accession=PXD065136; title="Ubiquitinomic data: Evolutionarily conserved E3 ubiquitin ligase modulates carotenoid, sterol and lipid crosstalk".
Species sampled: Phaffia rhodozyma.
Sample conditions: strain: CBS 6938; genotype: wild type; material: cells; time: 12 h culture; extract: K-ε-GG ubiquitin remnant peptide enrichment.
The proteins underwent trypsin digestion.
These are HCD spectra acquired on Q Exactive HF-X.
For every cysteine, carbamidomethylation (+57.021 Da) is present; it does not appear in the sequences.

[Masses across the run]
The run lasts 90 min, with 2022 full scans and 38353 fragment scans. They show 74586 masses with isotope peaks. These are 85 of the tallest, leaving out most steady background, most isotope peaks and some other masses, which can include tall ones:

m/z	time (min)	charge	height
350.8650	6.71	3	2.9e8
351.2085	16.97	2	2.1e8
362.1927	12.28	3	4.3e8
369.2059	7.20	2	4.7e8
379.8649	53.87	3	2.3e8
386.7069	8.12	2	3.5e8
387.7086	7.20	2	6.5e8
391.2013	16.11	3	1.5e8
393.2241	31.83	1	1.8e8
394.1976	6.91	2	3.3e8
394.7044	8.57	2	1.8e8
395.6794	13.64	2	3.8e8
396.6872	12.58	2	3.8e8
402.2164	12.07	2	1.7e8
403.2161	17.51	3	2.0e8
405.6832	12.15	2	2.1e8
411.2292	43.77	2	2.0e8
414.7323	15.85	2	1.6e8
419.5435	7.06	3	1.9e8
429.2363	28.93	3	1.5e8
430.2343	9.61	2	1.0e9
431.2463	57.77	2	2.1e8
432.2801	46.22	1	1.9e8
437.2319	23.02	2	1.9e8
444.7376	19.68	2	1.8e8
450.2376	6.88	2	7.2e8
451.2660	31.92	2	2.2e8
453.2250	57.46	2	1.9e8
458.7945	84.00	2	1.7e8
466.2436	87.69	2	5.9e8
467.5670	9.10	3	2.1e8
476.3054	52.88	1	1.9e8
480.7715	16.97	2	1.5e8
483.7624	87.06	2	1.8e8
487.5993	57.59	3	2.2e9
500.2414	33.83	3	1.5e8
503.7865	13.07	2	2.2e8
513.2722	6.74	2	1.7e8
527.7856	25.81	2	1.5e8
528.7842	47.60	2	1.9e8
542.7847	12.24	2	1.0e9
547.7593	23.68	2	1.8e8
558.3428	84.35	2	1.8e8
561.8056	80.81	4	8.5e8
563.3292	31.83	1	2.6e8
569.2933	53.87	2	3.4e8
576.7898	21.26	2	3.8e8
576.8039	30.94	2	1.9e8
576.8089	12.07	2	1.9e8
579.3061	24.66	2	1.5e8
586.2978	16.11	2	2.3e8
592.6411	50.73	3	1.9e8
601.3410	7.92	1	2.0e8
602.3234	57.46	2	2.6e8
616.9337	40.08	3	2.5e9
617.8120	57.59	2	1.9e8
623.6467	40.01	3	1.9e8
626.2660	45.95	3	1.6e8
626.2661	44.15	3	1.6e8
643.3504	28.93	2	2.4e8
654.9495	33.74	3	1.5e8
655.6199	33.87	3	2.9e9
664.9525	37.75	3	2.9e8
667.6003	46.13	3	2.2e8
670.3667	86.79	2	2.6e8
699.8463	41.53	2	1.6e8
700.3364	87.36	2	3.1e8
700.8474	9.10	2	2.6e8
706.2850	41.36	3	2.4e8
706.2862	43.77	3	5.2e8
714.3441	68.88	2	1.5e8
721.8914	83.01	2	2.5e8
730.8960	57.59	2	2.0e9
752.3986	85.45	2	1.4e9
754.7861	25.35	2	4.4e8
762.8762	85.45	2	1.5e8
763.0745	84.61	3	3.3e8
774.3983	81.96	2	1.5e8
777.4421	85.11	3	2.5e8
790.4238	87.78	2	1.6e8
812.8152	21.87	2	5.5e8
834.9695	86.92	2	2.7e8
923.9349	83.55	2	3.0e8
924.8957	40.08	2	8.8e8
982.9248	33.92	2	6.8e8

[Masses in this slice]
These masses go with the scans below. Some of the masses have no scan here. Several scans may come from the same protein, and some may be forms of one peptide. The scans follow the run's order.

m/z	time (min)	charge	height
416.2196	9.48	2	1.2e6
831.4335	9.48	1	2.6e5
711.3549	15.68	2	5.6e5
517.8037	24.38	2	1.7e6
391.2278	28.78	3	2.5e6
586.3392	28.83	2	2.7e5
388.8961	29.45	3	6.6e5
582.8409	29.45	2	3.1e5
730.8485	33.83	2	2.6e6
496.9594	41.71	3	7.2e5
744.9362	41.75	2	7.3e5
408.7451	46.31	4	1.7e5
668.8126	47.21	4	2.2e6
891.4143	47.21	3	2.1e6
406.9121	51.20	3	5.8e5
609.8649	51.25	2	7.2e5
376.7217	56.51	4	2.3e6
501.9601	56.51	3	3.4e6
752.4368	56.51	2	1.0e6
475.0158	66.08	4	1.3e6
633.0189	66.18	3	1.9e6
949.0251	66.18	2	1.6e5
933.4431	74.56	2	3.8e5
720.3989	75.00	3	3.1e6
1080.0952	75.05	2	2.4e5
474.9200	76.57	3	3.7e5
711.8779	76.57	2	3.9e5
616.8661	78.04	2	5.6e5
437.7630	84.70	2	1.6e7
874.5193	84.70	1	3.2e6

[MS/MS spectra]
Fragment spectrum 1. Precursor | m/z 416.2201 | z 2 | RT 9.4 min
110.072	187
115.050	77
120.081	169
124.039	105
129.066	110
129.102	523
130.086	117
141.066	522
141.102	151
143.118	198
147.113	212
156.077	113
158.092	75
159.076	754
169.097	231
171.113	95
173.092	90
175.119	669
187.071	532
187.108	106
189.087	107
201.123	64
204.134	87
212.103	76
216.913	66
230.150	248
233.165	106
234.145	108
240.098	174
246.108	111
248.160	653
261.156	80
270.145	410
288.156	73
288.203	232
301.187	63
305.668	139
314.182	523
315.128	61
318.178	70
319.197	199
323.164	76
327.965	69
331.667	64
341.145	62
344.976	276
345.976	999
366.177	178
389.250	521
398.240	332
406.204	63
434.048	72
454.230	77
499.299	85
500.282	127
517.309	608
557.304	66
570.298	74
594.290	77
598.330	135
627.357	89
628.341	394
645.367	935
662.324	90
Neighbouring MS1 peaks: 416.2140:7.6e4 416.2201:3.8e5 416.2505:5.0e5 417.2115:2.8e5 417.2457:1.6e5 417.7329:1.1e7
Annotation: 175.119 [y1 +R]; 288.203 [y2 +L]; 389.250 [y3 +T]; 517.309 [y4 +Q]; 645.367 [y5 +Q]; 187.071 [b2 +GE]; 315.128 [b3 +Q]; 158.092 [y1-NH3]; 499.299 [y4-H2O]; 500.282 [y4-NH3]; 627.357 [y5-H2O]; 628.341 [y5-NH3]; 314.182 [y5-H2O^2]; 159.076 [a2]
Likeliest peptide: GEQQTLR
Match confidence: good
Also possible: none
Source protein: Clavaminate synthase-like protein (A0A0F7SP63, Phaffia rhodozyma)

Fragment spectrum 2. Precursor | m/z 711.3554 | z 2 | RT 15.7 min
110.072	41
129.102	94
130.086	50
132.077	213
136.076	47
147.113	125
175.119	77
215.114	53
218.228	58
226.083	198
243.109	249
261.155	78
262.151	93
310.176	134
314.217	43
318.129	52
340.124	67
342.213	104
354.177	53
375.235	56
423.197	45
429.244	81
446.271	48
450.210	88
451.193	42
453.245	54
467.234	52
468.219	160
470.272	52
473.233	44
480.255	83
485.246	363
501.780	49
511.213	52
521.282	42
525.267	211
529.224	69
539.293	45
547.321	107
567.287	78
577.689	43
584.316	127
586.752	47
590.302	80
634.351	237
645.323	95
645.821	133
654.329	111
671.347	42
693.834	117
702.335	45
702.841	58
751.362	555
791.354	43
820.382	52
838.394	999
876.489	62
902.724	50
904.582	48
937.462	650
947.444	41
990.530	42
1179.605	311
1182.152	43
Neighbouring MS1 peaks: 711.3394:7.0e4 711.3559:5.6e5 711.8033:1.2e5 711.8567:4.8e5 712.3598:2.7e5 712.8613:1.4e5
Annotation: 147.113 [y1 +K]; 310.176 [y2 +Y]; 525.267 [y4 +SQ]; 751.362 [y6 +PE]; 838.394 [y7 +S]; 937.462 [y8 +V]; 1179.605 [y9 +K(+114.04)]; 590.302 [y9^2]; 654.329 [y10^2 +Q]; 243.109 [b2 +NQ]; 485.246 [b3 +K(+114.04)]; 584.316 [b4 +V]; 671.347 [b5 +S]; 129.102 [y1-H2O]; 130.086 [y1-NH3]; 820.382 [y7-H2O]; 645.323 [y10-H2O^2]; 645.821 [y10-NH3^2]; 226.083 [b2-NH3]; 467.234 [b3-H2O]; 468.219 [b3-NH3]; 567.287 [b4-NH3]; 215.114 [a2]; 702.841 [parent-NH3^2]; 314.217 [internal K(+114.04)V-CO]; 342.213 [internal K(+114.04)V]; 429.244 [internal K(+114.04)VS]; 470.272 [internal QK(+114.04)V]; 136.076 [imm. Y]
Likeliest peptide: NQK(+114.04)VSPESQYK
Match confidence: firm
Also possible: none
Source protein: Clavaminate synthase-like protein (A0A0F7SP63, Phaffia rhodozyma)

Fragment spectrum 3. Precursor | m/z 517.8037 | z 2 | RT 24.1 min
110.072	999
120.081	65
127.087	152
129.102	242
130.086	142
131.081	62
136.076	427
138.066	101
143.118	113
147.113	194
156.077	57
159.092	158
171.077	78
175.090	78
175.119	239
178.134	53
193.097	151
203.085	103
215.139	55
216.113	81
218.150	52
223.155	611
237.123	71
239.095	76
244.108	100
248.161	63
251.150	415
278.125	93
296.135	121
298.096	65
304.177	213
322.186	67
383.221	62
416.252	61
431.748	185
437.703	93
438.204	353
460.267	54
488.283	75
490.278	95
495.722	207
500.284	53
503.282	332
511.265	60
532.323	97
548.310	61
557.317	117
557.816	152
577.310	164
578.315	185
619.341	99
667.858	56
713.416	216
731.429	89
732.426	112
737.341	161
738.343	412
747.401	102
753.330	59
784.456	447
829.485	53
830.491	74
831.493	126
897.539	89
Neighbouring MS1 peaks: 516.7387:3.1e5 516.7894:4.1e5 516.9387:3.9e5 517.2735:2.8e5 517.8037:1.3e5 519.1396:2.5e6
Annotation: 147.113 [y1 +K]; 218.150 [y2 +A]; 503.282 [y5 +PST]; 713.416 [y7 +PL]; 784.456 [y8 +A]; 897.539 [y9 +I]; 251.150 [b2 +HI]; 322.186 [b3 +A]; 532.323 [b5 +PL]; 129.102 [y1-H2O]; 130.086 [y1-NH3]; 304.177 [b3-H2O]; 223.155 [a2]; 110.072 [imm. H]
Likeliest peptide: HIAPLPSTAK
Match confidence: firm
Also possible: none
Source protein: Clavaminate synthase-like protein (A0A0F7SP63, Phaffia rhodozyma)

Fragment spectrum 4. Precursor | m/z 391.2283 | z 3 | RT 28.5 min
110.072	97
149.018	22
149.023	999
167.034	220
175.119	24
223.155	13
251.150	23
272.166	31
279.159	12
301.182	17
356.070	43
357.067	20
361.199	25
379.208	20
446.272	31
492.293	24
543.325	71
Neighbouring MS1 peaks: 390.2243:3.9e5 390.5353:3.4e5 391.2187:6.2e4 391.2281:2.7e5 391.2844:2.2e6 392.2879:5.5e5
Annotation: 175.119 [y1 +R]; 446.272 [y4 +SAI]; 543.325 [y5 +P]; 272.166 [y5^2]; 251.150 [b2 +HL]; 379.208 [b3 +Q]; 492.293 [b4 +I]; 361.199 [b3-H2O]; 223.155 [a2]; 110.072 [imm. H]
Likeliest peptide: HLQIHPSAIR
Match confidence: firm
Also possible: none
Source protein: Clavaminate synthase-like protein (A0A0F7SP63, Phaffia rhodozyma)

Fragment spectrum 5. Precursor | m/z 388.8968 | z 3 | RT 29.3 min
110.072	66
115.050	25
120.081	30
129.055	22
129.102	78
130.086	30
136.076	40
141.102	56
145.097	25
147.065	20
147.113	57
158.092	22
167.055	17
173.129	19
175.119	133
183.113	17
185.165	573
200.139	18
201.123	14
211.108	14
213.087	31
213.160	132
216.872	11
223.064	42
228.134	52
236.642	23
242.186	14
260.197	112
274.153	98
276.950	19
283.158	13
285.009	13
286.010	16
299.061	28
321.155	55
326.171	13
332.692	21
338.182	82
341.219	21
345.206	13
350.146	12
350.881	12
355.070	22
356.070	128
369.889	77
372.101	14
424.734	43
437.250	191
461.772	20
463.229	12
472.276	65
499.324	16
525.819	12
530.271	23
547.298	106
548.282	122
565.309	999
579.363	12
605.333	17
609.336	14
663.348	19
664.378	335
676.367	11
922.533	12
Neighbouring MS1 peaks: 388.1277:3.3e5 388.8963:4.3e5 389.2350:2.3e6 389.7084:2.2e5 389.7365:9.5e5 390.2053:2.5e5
Annotation: 147.113 [y1 +K]; 260.197 [y2 +L]; 472.276 [y4 +PD]; 236.642 [y4^2]; 609.336 [y5 +H]; 922.533 [y8 +SIL]; 461.772 [y8^2]; 129.102 [y1-H2O]; 130.086 [y1-NH3]; 242.186 [y2-H2O]; 110.072 [imm. H]
Likeliest peptide: K(+114.04)SILHPDLK
Match confidence: good
Also possible: none
Source protein: Clavaminate synthase-like protein (A0A0F7SP63, Phaffia rhodozyma)

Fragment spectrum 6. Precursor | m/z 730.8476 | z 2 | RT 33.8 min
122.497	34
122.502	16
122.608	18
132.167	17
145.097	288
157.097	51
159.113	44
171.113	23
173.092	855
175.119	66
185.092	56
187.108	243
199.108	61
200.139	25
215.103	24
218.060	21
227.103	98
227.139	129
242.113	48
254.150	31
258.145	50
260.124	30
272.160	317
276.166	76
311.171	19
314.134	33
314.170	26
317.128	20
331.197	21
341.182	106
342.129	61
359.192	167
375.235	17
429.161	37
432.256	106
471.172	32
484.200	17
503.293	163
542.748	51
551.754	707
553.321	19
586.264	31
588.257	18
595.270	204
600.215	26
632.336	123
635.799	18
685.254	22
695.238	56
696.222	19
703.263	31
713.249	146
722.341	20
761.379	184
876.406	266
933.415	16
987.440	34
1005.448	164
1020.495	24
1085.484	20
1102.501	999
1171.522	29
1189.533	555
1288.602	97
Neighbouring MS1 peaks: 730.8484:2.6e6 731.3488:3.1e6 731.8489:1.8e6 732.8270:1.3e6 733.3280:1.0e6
Annotation: 175.119 [y1 +R]; 276.166 [y2 +T]; 375.235 [y3 +V]; 432.256 [y4 +G]; 503.293 [y5 +A]; 632.336 [y6 +E]; 761.379 [y7 +E]; 876.406 [y8 +D]; 1005.448 [y9 +E]; 1102.501 [y10 +P]; 551.754 [y10^2]; 1189.533 [y11 +S]; 595.270 [y11^2]; 1288.602 [y12 +V]; 173.092 [b2 +TA]; 272.160 [b3 +V]; 359.192 [b4 +S]; 987.440 [y9-H2O]; 542.748 [y10-H2O^2]; 1171.522 [y11-H2O]; 586.264 [y11-H2O^2]; 635.799 [y12-H2O^2]; 254.150 [b3-H2O]; 341.182 [b4-H2O]; 145.097 [a2]; 331.197 [a4]; 157.097 [internal GV]; 159.113 [internal VS-CO]; 171.113 [internal AV]; 185.092 [internal SP]; 187.108 [internal VS]; 199.108 [internal PE-CO]; 227.103 [internal PE]; 258.145 [internal AVS]; 314.134 [internal SPE]; 342.129 [internal PED]; 429.161 [internal SPED]; 471.172 [internal PEDE]; 600.215 [internal PEDEE]
Likeliest peptide: TAVSPEDEEAGVTR
Match confidence: firm
Also possible: none
Source protein: Clavaminate synthase-like protein (A0A0F7SP63, Phaffia rhodozyma)

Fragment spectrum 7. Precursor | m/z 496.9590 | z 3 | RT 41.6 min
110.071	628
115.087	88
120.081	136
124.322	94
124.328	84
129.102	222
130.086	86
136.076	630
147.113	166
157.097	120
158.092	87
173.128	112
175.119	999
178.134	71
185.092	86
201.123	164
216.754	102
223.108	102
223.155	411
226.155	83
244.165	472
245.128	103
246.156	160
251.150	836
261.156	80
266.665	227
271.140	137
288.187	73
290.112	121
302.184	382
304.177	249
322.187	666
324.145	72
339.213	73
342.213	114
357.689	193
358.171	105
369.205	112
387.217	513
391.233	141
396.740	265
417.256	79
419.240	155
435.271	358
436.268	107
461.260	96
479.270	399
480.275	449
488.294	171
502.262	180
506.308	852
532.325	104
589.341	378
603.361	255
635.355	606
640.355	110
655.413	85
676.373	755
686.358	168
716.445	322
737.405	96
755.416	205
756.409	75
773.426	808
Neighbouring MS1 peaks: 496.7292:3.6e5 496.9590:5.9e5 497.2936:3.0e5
Annotation: 175.119 [y1 +R]; 417.256 [y2 +K(+114.04)]; 488.294 [y3 +A]; 589.341 [y4 +T]; 676.373 [y5 +S]; 773.426 [y6 +P]; 387.217 [y6^2]; 322.187 [b3 +ALH]; 435.271 [b4 +I]; 506.308 [b5 +A]; 603.361 [b6 +P]; 302.184 [b6^2]; 716.445 [b7 +L]; 158.092 [y1-NH3]; 755.416 [y6-H2O]; 304.177 [b3-H2O]; 157.097 [internal PS-CO]; 185.092 [internal PS]; 223.155 [internal LH-CO]; 251.150 [internal LH]; 419.240 [internal HIAP]; 502.262 [internal STAK(+114.04)]; 110.071 [imm. H]
Likeliest peptide: ALHIAPLPSTAK(+114.04)R
Match confidence: firm
Also possible: none
Source protein: Clavaminate synthase-like protein (A0A0F7SP63, Phaffia rhodozyma)

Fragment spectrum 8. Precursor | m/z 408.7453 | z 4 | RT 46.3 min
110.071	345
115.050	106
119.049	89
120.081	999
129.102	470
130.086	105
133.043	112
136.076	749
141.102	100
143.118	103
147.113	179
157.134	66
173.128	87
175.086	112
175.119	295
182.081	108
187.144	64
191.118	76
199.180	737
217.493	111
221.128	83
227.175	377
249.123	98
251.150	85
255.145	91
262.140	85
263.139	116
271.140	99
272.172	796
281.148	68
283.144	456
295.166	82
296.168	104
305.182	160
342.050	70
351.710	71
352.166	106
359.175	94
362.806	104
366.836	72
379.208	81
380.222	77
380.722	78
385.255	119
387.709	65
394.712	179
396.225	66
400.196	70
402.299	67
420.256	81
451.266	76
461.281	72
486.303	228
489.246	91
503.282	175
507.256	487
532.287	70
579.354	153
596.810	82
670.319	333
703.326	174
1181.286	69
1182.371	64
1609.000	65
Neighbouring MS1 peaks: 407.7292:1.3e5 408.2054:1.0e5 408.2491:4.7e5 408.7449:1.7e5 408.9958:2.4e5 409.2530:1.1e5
Annotation: 175.119 [y1 +R]; 272.172 [y2 +P]; 385.255 [y3 +I]; 486.303 [y4 +T]; 396.225 [b7^2]; 255.145 [y2-NH3]; 387.709 [b7-NH3^2]; 110.071 [imm. H]
Likeliest peptide: KSILHPDLK(+114.04)TIPR
Match confidence: firm
Also possible: none
Source protein: Clavaminate synthase-like protein (A0A0F7SP63, Phaffia rhodozyma)

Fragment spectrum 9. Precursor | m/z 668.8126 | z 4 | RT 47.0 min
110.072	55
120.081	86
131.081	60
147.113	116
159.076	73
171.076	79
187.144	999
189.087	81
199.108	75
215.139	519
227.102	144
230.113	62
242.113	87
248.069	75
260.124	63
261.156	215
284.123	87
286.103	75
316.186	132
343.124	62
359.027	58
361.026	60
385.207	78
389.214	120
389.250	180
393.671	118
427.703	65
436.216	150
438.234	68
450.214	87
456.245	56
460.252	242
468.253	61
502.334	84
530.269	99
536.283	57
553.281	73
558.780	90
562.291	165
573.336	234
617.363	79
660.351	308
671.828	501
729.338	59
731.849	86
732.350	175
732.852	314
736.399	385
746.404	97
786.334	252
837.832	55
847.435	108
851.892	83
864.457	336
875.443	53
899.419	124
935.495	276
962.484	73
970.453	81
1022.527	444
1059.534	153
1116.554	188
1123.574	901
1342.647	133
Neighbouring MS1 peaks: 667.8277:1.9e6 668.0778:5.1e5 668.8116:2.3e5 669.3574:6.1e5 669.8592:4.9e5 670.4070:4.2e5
Annotation: 147.113 [y1 +K]; 389.250 [y2 +K(+114.04)]; 502.334 [y3 +I]; 617.363 [y4 +D]; 746.404 [y5 +E]; 875.443 [y6 +E]; 962.484 [y7 +S]; 1059.534 [y8 +P]; 530.269 [y8^2]; 1116.554 [y9 +G]; 558.780 [y9^2]; 1342.647 [y11 +PE]; 671.828 [y11^2]; 729.338 [y12^2 +D]; 851.892 [y15^2 +GTS]; 786.334 [b6]; 393.671 [b6^2]; 899.419 [b7 +L]; 450.214 [b7^2]; 970.453 [b8 +A]; 230.113 [internal AGT]; 242.113 [internal GPS]; 284.123 [internal PEG]; 110.072 [imm. H]; 120.081 [imm. F]
Likeliest peptide: VFHQCNLAGTSDPEGPSEEDIK(+114.04)K
Match confidence: firm
Also possible: none
Source protein: Clavaminate synthase-like protein (A0A0F7SP63, Phaffia rhodozyma)
Further peaks fit a co-eluting peptide: TLTSAQYLAQGGK, 2+, precursor 669.36. Ions: 215.139 [b2]; 261.156 [y3]; 316.186 [b3]; 389.214 [y4]; 460.252 [y5]; 573.336 [y6]; 736.399 [y7]; 864.457 [y8]; 935.495 [y9]; 1022.527 [y10]; 1123.574 [y11]

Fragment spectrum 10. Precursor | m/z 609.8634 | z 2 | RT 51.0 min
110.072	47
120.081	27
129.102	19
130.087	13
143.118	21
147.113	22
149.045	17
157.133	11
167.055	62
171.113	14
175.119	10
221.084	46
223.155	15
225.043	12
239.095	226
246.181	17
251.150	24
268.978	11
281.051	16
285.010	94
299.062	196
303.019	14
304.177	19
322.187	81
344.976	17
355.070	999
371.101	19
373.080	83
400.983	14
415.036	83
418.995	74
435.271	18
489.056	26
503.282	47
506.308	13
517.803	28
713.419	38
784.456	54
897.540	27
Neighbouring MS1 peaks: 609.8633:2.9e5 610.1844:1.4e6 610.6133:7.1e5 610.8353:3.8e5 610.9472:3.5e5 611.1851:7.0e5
Against scan 3, the neutral mass is about 184.12 Da heavier. Recurring here: that scan's y1, y5, y7, y8 and y9. Moved by the same mass: that scan's b2 to 435.271 (b4 here), b3 to 506.308 (b5 here).
Annotation: 147.113 [y1 +K]; 503.282 [y5]; 713.419 [y7 +PL]; 784.456 [y8 +A]; 897.540 [y9 +I]; 517.803 [y10^2 +H]; 322.187 [b3 +ALH]; 435.271 [b4 +I]; 506.308 [b5 +A]; 129.102 [y1-H2O]; 130.087 [y1-NH3]; 304.177 [b3-H2O]; 157.133 [a2]; 110.072 [imm. H]
Likeliest peptide: ALHIAPLPSTAK
Match confidence: firm
Also possible: none
Source protein: Clavaminate synthase-like protein (A0A0F7SP63, Phaffia rhodozyma)

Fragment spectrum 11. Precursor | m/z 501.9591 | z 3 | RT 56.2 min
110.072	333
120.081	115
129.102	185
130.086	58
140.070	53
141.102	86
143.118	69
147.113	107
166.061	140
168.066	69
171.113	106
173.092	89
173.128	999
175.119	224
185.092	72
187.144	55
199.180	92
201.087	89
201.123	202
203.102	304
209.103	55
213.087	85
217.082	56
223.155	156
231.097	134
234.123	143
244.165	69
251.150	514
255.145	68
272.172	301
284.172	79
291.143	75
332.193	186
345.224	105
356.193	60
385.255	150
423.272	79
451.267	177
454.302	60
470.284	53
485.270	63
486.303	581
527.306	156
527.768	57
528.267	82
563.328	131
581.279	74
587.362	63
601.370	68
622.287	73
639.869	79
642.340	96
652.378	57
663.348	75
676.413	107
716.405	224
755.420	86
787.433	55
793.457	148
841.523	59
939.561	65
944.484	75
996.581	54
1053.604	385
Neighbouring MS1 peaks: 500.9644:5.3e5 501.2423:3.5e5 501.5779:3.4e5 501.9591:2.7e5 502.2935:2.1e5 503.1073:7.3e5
Relative to scan 8, the neutral mass is about 128.10 Da lighter. Shared peaks include that scan's y1, y2, y3 and y4.
Annotation: 175.119 [y1 +R]; 272.172 [y2 +P]; 385.255 [y3 +I]; 486.303 [y4 +T]; 841.523 [y6 +LK(+114.04)]; 1053.604 [y8 +PD]; 527.306 [y8^2]; 652.378 [y10^2 +LH]; 201.123 [b2 +SI]; 451.267 [b4 +LH]; 663.348 [b6 +PD]; 255.145 [y2-NH3]; 173.128 [a2]; 423.272 [a4]; 185.092 [internal PD-CO]; 213.087 [internal PD]; 223.155 [internal LH-CO]; 251.150 [internal LH]; 110.072 [imm. H]
Likeliest peptide: SILHPDLK(+114.04)TIPR
Match confidence: firm
Also possible: none
Source protein: Clavaminate synthase-like protein (A0A0F7SP63, Phaffia rhodozyma)

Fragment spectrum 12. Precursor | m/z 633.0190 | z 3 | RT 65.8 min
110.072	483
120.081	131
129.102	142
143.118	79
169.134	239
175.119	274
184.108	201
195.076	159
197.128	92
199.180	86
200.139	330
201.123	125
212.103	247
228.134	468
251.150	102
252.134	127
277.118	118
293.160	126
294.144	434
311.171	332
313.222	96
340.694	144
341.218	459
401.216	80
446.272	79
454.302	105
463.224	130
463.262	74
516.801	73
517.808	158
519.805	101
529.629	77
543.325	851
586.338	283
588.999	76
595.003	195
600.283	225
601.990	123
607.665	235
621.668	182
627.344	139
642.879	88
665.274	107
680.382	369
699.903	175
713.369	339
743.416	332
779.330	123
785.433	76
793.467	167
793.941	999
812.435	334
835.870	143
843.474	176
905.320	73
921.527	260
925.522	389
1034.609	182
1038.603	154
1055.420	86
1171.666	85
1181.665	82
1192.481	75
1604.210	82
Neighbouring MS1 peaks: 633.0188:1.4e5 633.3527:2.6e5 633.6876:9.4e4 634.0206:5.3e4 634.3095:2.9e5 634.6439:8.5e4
Compared with scan 4, the neutral mass is about 725.37 Da heavier. The peaks in common include scan 4's y1, y4 and y5.
Annotation: 175.119 [y1 +R]; 446.272 [y4 +SAI]; 543.325 [y5 +P]; 680.382 [y6 +H]; 340.694 [y6^2]; 793.467 [y7 +I]; 921.527 [y8 +Q]; 1034.609 [y9 +L]; 517.808 [y9^2]; 1171.666 [y10 +H]; 586.338 [y10^2]; 642.879 [y11^2 +L]; 699.903 [y12^2 +N]; 743.416 [y13^2 +S]; 793.941 [y14^2 +T]; 529.629 [y14^3]; 843.474 [y15^2 +V]; 595.003 [y16^3 +P]; 212.103 [b2 +NP]; 311.171 [b3 +V]; 785.433 [y14-NH3^2]; 195.076 [b2-NH3]; 293.160 [b3-H2O]; 294.144 [b3-NH3]; 184.108 [a2]; 627.344 [parent-NH3^3]; 169.134 [internal PV-CO]; 197.128 [internal PV]; 201.123 [internal VT]; 251.150 [internal LH]; 110.072 [imm. H]
Likeliest peptide: NPVTSNLHLQIHPSAIR
Match confidence: firm
Also possible: none
Source protein: Clavaminate synthase-like protein (A0A0F7SP63, Phaffia rhodozyma)
Further peaks fit a co-eluting peptide: NLLLVLHSSNR, 2+, precursor 633.37. Ions: 228.134 [b2]; 341.218 [b3]; 454.302 [b4]; 463.224 [y4]; 600.283 [y5]; 713.369 [y6]; 812.435 [y7]; 925.522 [y8]; 1038.603 [y9]

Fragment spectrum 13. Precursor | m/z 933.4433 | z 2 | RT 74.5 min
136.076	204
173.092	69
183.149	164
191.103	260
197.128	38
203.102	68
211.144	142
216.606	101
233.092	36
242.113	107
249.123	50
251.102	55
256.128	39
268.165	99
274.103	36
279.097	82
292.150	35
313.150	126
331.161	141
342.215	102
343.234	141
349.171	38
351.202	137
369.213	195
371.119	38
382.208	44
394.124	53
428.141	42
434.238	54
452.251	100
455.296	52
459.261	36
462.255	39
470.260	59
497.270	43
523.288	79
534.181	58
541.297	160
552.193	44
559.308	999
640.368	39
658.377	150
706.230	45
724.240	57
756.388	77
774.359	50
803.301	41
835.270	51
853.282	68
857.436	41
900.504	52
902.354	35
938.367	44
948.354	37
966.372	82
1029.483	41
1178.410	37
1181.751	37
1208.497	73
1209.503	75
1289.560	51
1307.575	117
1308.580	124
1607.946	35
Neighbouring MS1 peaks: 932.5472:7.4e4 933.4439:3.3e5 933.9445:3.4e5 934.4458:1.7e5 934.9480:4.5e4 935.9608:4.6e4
Annotation: 191.103 [y2 +TA]; 292.150 [y3 +T]; 349.171 [y4 +G]; 462.255 [y5 +L]; 559.308 [y6 +P]; 658.377 [y7 +V]; 279.097 [b2 +YD]; 394.124 [b3 +D]; 552.193 [b5 +GT]; 724.240 [b7 +GD]; 853.282 [b8 +E]; 966.372 [b9 +L]; 1208.497 [b10 +K(+114.04)]; 1307.575 [b11 +V]; 173.092 [y2-H2O]; 331.161 [y4-H2O]; 541.297 [y6-H2O]; 640.368 [y7-H2O]; 534.181 [b5-H2O]; 706.230 [b7-H2O]; 835.270 [b8-H2O]; 948.354 [b9-H2O]; 1289.560 [b11-H2O]; 251.102 [a2]; 938.367 [a9]; 183.149 [internal PL-CO]; 197.128 [internal VP]; 203.102 [internal TT]; 211.144 [internal PL]; 268.165 [internal PLG]; 274.103 [internal DGT]; 342.215 [internal K(+114.04)V]; 369.213 [internal PLGT]; 455.296 [internal LK(+114.04)V]; 470.260 [internal PLGTT]; 136.076 [imm. Y]; 1209.503 [b10+i]; 1308.580 [b11+i]
Likeliest peptide: YDDGTGDELK(+114.04)VPLGTTA
Match confidence: firm
Also possible: none
Source protein: Clavaminate synthase-like protein (A0A0F7SP63, Phaffia rhodozyma)

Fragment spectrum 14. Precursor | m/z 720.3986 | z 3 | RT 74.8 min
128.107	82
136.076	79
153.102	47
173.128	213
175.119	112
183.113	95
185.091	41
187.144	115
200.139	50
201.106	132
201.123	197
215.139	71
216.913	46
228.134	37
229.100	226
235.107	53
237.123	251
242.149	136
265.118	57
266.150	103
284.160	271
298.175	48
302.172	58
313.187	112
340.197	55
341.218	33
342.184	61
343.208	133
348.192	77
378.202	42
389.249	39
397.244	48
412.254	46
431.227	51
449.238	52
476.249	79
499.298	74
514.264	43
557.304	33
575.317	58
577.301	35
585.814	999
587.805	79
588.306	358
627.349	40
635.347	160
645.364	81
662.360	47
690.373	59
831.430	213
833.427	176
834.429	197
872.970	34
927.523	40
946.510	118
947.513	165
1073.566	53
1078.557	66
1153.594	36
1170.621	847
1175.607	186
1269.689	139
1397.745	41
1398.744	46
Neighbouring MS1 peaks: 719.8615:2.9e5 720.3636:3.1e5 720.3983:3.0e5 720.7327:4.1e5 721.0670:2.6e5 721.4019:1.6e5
Relative to scan 1, the neutral mass is about 1327.75 Da heavier. Recurring here: scan 1's y1, y3 and y5.
Annotation: 175.119 [y1 +R]; 389.249 [y3 +TL]; 645.364 [y5 +QQ]; 831.430 [y7 +GE]; 1073.566 [y8 +K(+114.04)]; 1170.621 [y9 +P]; 585.814 [y9^2]; 1269.689 [y10 +V]; 635.347 [y10^2]; 1397.745 [y11 +Q]; 872.970 [y14^2 +YAL]; 201.123 [b2 +VT]; 302.172 [b3 +T]; 499.298 [y4-H2O]; 1153.594 [y9-NH3]; 577.301 [y9-NH3^2]; 690.373 [y11-H2O^2]; 183.113 [b2-H2O]; 284.160 [b3-H2O]; 397.244 [b4-H2O]; 173.128 [a2]; 187.144 [internal TL-CO]; 200.139 [internal QV-CO]; 215.139 [internal TL]; 228.134 [internal QV]; 235.107 [internal YA]; 242.149 [internal LQ]; 313.187 [internal ALQ]; 340.197 [internal PK(+114.04)]; 341.218 [internal LQV]; 348.192 [internal LYA]; 378.202 [internal TLY]; 412.254 [internal ALQV]; 449.238 [internal TLYA]; 476.249 [internal YALQ]; 136.076 [imm. Y]; 1398.744 [y11+i]
Likeliest peptide: VTTLYALQVPK(+114.04)GEQQTLR
Match confidence: firm
Also possible: none
Source protein: Clavaminate synthase-like protein (A0A0F7SP63, Phaffia rhodozyma)

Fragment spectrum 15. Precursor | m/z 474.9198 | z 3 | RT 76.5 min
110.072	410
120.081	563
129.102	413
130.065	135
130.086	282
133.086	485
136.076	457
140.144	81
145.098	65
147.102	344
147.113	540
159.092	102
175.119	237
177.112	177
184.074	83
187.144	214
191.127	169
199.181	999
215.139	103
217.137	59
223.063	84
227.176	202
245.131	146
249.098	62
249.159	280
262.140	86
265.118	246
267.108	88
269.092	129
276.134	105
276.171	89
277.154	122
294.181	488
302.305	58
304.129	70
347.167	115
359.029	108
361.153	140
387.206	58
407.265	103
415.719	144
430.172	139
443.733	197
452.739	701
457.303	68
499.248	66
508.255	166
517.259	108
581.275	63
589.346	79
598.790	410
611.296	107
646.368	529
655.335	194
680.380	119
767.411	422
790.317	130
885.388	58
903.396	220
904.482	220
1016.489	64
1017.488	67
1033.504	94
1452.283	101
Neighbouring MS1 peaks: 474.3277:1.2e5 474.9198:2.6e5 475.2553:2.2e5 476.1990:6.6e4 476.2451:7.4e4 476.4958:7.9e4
Annotation: 147.113 [y1 +K]; 294.181 [y2 +F]; 407.265 [y3 +L]; 680.380 [y5 +CL]; 767.411 [y6 +S]; 452.739 [y7^2 +H]; 1033.504 [y8 +E]; 517.259 [y8^2]; 598.790 [y9^2 +Y]; 655.335 [y10^2 +L]; 227.176 [b2 +LL]; 903.396 [b7]; 1016.489 [b8 +L]; 129.102 [y1-H2O]; 130.086 [y1-NH3]; 276.171 [y2-H2O]; 277.154 [y2-NH3]; 443.733 [y7-H2O^2]; 508.255 [y8-H2O^2]; 885.388 [b7-H2O]; 199.181 [a2]; 249.098 [internal EH-H2O]; 267.108 [internal EH]; 361.153 [internal SCL]; 387.206 [internal CLL]; 430.172 [internal YEH]; 110.072 [imm. H]; 120.081 [imm. F]; 136.076 [imm. Y]; 1017.488 [b8+i]
Likeliest peptide: LLYEHSCLLFK
Match confidence: firm
Also possible: none
Source protein: Clavaminate synthase-like protein (A0A0F7SP63, Phaffia rhodozyma)

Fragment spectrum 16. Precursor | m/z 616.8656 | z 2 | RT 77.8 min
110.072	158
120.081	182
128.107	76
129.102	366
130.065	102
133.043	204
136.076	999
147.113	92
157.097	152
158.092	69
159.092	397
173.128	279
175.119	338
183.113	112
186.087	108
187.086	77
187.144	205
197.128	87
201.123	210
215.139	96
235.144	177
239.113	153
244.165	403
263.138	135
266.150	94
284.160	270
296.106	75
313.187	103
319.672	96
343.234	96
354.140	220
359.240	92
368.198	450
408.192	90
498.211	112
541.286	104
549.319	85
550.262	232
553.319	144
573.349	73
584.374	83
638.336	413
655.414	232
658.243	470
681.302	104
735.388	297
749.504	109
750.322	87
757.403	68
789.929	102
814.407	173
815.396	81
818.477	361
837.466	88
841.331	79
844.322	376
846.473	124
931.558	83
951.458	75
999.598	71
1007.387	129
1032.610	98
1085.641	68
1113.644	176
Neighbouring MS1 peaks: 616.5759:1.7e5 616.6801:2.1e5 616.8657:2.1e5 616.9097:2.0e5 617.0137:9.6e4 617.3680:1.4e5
Against scan 14, this peptide measures about 926.46 Da lighter. Recurring here: scan 14's b2. Shifted by that mass: scan 14's y8 to 147.113 (y1 here), y9 to 244.165 (y2 here), y10 to 343.234 (y3 here).
Annotation: 147.113 [y1 +K]; 244.165 [y2 +P]; 343.234 [y3 +V]; 584.374 [y5 +LQ]; 655.414 [y6 +A]; 818.477 [y7 +Y]; 931.558 [y8 +L]; 1032.610 [y9 +T]; 201.123 [b2 +VT]; 129.102 [y1-H2O]; 183.113 [b2-H2O]; 284.160 [b3-H2O]; 173.128 [a2]; 313.187 [internal ALQ]; 136.076 [imm. Y]
Likeliest peptide: VTTLYALQVPK
Match confidence: firm
Also possible: none
Source protein: Clavaminate synthase-like protein (A0A0F7SP63, Phaffia rhodozyma)
Further peaks fit a co-eluting peptide: THDPVMCYWCCYR, 3+, precursor 616.58. Ions: 175.119 [y1]; 239.113 [b2]; 354.140 [b3]; 498.211 [y3]; 550.262 [b5]; 658.243 [y4]; 681.302 [b6]; 841.331 [b7]; 844.322 [y5]; 1007.387 [y6]

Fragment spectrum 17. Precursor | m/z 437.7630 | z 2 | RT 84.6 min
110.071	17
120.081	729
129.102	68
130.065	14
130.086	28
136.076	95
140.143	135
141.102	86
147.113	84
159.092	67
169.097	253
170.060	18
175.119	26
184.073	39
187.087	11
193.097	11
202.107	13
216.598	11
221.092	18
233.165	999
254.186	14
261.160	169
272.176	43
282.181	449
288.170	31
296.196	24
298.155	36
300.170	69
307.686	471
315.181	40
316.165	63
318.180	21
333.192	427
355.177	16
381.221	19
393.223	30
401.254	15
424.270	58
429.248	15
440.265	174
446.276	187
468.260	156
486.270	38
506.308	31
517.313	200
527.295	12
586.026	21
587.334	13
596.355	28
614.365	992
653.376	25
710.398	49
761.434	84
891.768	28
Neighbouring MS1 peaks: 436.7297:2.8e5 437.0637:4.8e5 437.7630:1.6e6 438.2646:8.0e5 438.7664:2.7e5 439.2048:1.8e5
Annotation: 147.113 [y1 +K]; 333.192 [y2 +W]; 446.276 [y3 +L]; 517.313 [y4 +A]; 614.365 [y5 +P]; 307.686 [y5^2]; 761.434 [y6 +F]; 381.221 [y6^2]; 261.160 [b2 +IF]; 429.248 [b4 +PA]; 129.102 [y1-H2O]; 130.086 [y1-NH3]; 315.181 [y2-H2O]; 316.165 [y2-NH3]; 710.398 [b6-H2O]; 233.165 [a2]; 401.254 [a4]; 141.102 [internal PA-CO]; 169.097 [internal PA]; 272.176 [internal LW-CO]; 282.181 [internal PAL]; 300.170 [internal LW]; 468.260 [internal PALW]; 120.081 [imm. F]; 159.092 [imm. W]
Likeliest peptide: IFPALWK
Match confidence: firm
Also possible: none
Source protein: Clavaminate synthase-like protein (A0A0F7SP63, Phaffia rhodozyma)

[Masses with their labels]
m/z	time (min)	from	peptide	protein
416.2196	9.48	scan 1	GEQQTLR	Clavaminate synthase-like protein (A0A0F7SP63)
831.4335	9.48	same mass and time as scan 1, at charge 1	GEQQTLR	Clavaminate synthase-like protein (A0A0F7SP63)
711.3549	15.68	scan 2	NQK(+114.04)VSPESQYK	Clavaminate synthase-like protein (A0A0F7SP63)
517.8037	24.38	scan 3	HIAPLPSTAK	Clavaminate synthase-like protein (A0A0F7SP63)
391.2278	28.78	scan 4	HLQIHPSAIR	Clavaminate synthase-like protein (A0A0F7SP63)
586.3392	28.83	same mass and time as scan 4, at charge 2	HLQIHPSAIR	Clavaminate synthase-like protein (A0A0F7SP63)
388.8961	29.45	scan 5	K(+114.04)SILHPDLK	Clavaminate synthase-like protein (A0A0F7SP63)
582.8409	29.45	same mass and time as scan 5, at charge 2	K(+114.04)SILHPDLK	Clavaminate synthase-like protein (A0A0F7SP63)
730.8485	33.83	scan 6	TAVSPEDEEAGVTR	Clavaminate synthase-like protein (A0A0F7SP63)
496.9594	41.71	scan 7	ALHIAPLPSTAK(+114.04)R	Clavaminate synthase-like protein (A0A0F7SP63)
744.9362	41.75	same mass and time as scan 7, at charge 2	ALHIAPLPSTAK(+114.04)R	Clavaminate synthase-like protein (A0A0F7SP63)
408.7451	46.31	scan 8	KSILHPDLK(+114.04)TIPR	Clavaminate synthase-like protein (A0A0F7SP63)
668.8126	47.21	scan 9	VFHQCNLAGTSDPEGPSEEDIK(+114.04)K	Clavaminate synthase-like protein (A0A0F7SP63)
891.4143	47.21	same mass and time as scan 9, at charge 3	VFHQCNLAGTSDPEGPSEEDIK(+114.04)K	Clavaminate synthase-like protein (A0A0F7SP63)
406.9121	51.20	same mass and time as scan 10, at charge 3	ALHIAPLPSTAK	Clavaminate synthase-like protein (A0A0F7SP63)
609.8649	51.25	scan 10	ALHIAPLPSTAK	Clavaminate synthase-like protein (A0A0F7SP63)
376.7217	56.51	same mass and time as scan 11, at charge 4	SILHPDLK(+114.04)TIPR	Clavaminate synthase-like protein (A0A0F7SP63)
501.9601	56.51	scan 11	SILHPDLK(+114.04)TIPR	Clavaminate synthase-like protein (A0A0F7SP63)
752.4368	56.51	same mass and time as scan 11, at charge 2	SILHPDLK(+114.04)TIPR	Clavaminate synthase-like protein (A0A0F7SP63)
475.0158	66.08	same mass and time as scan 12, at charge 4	NPVTSNLHLQIHPSAIR	Clavaminate synthase-like protein (A0A0F7SP63)
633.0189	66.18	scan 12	NPVTSNLHLQIHPSAIR	Clavaminate synthase-like protein (A0A0F7SP63)
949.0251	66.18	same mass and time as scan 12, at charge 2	NPVTSNLHLQIHPSAIR	Clavaminate synthase-like protein (A0A0F7SP63)
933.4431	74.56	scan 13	YDDGTGDELK(+114.04)VPLGTTA	Clavaminate synthase-like protein (A0A0F7SP63)
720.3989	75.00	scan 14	VTTLYALQVPK(+114.04)GEQQTLR	Clavaminate synthase-like protein (A0A0F7SP63)
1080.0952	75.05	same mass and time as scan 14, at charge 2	VTTLYALQVPK(+114.04)GEQQTLR	Clavaminate synthase-like protein (A0A0F7SP63)
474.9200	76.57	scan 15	LLYEHSCLLFK	Clavaminate synthase-like protein (A0A0F7SP63)
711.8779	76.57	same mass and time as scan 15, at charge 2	LLYEHSCLLFK	Clavaminate synthase-like protein (A0A0F7SP63)
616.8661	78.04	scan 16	VTTLYALQVPK	Clavaminate synthase-like protein (A0A0F7SP63)
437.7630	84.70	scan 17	IFPALWK	Clavaminate synthase-like protein (A0A0F7SP63)
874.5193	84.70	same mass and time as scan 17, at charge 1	IFPALWK	Clavaminate synthase-like protein (A0A0F7SP63)

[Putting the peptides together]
- Scans 1, 2, 3, 4, 5, 6, 7, 8, 9, 10, 11, 12, 13, 14, 15, 16 and 17: 17 peptides of Clavaminate synthase-like protein (A0A0F7SP63, Phaffia rhodozyma). These scans cover residues 46-67, 91-103, 137-150, 168-202, 270-306 and 374-396 of its 398 residues.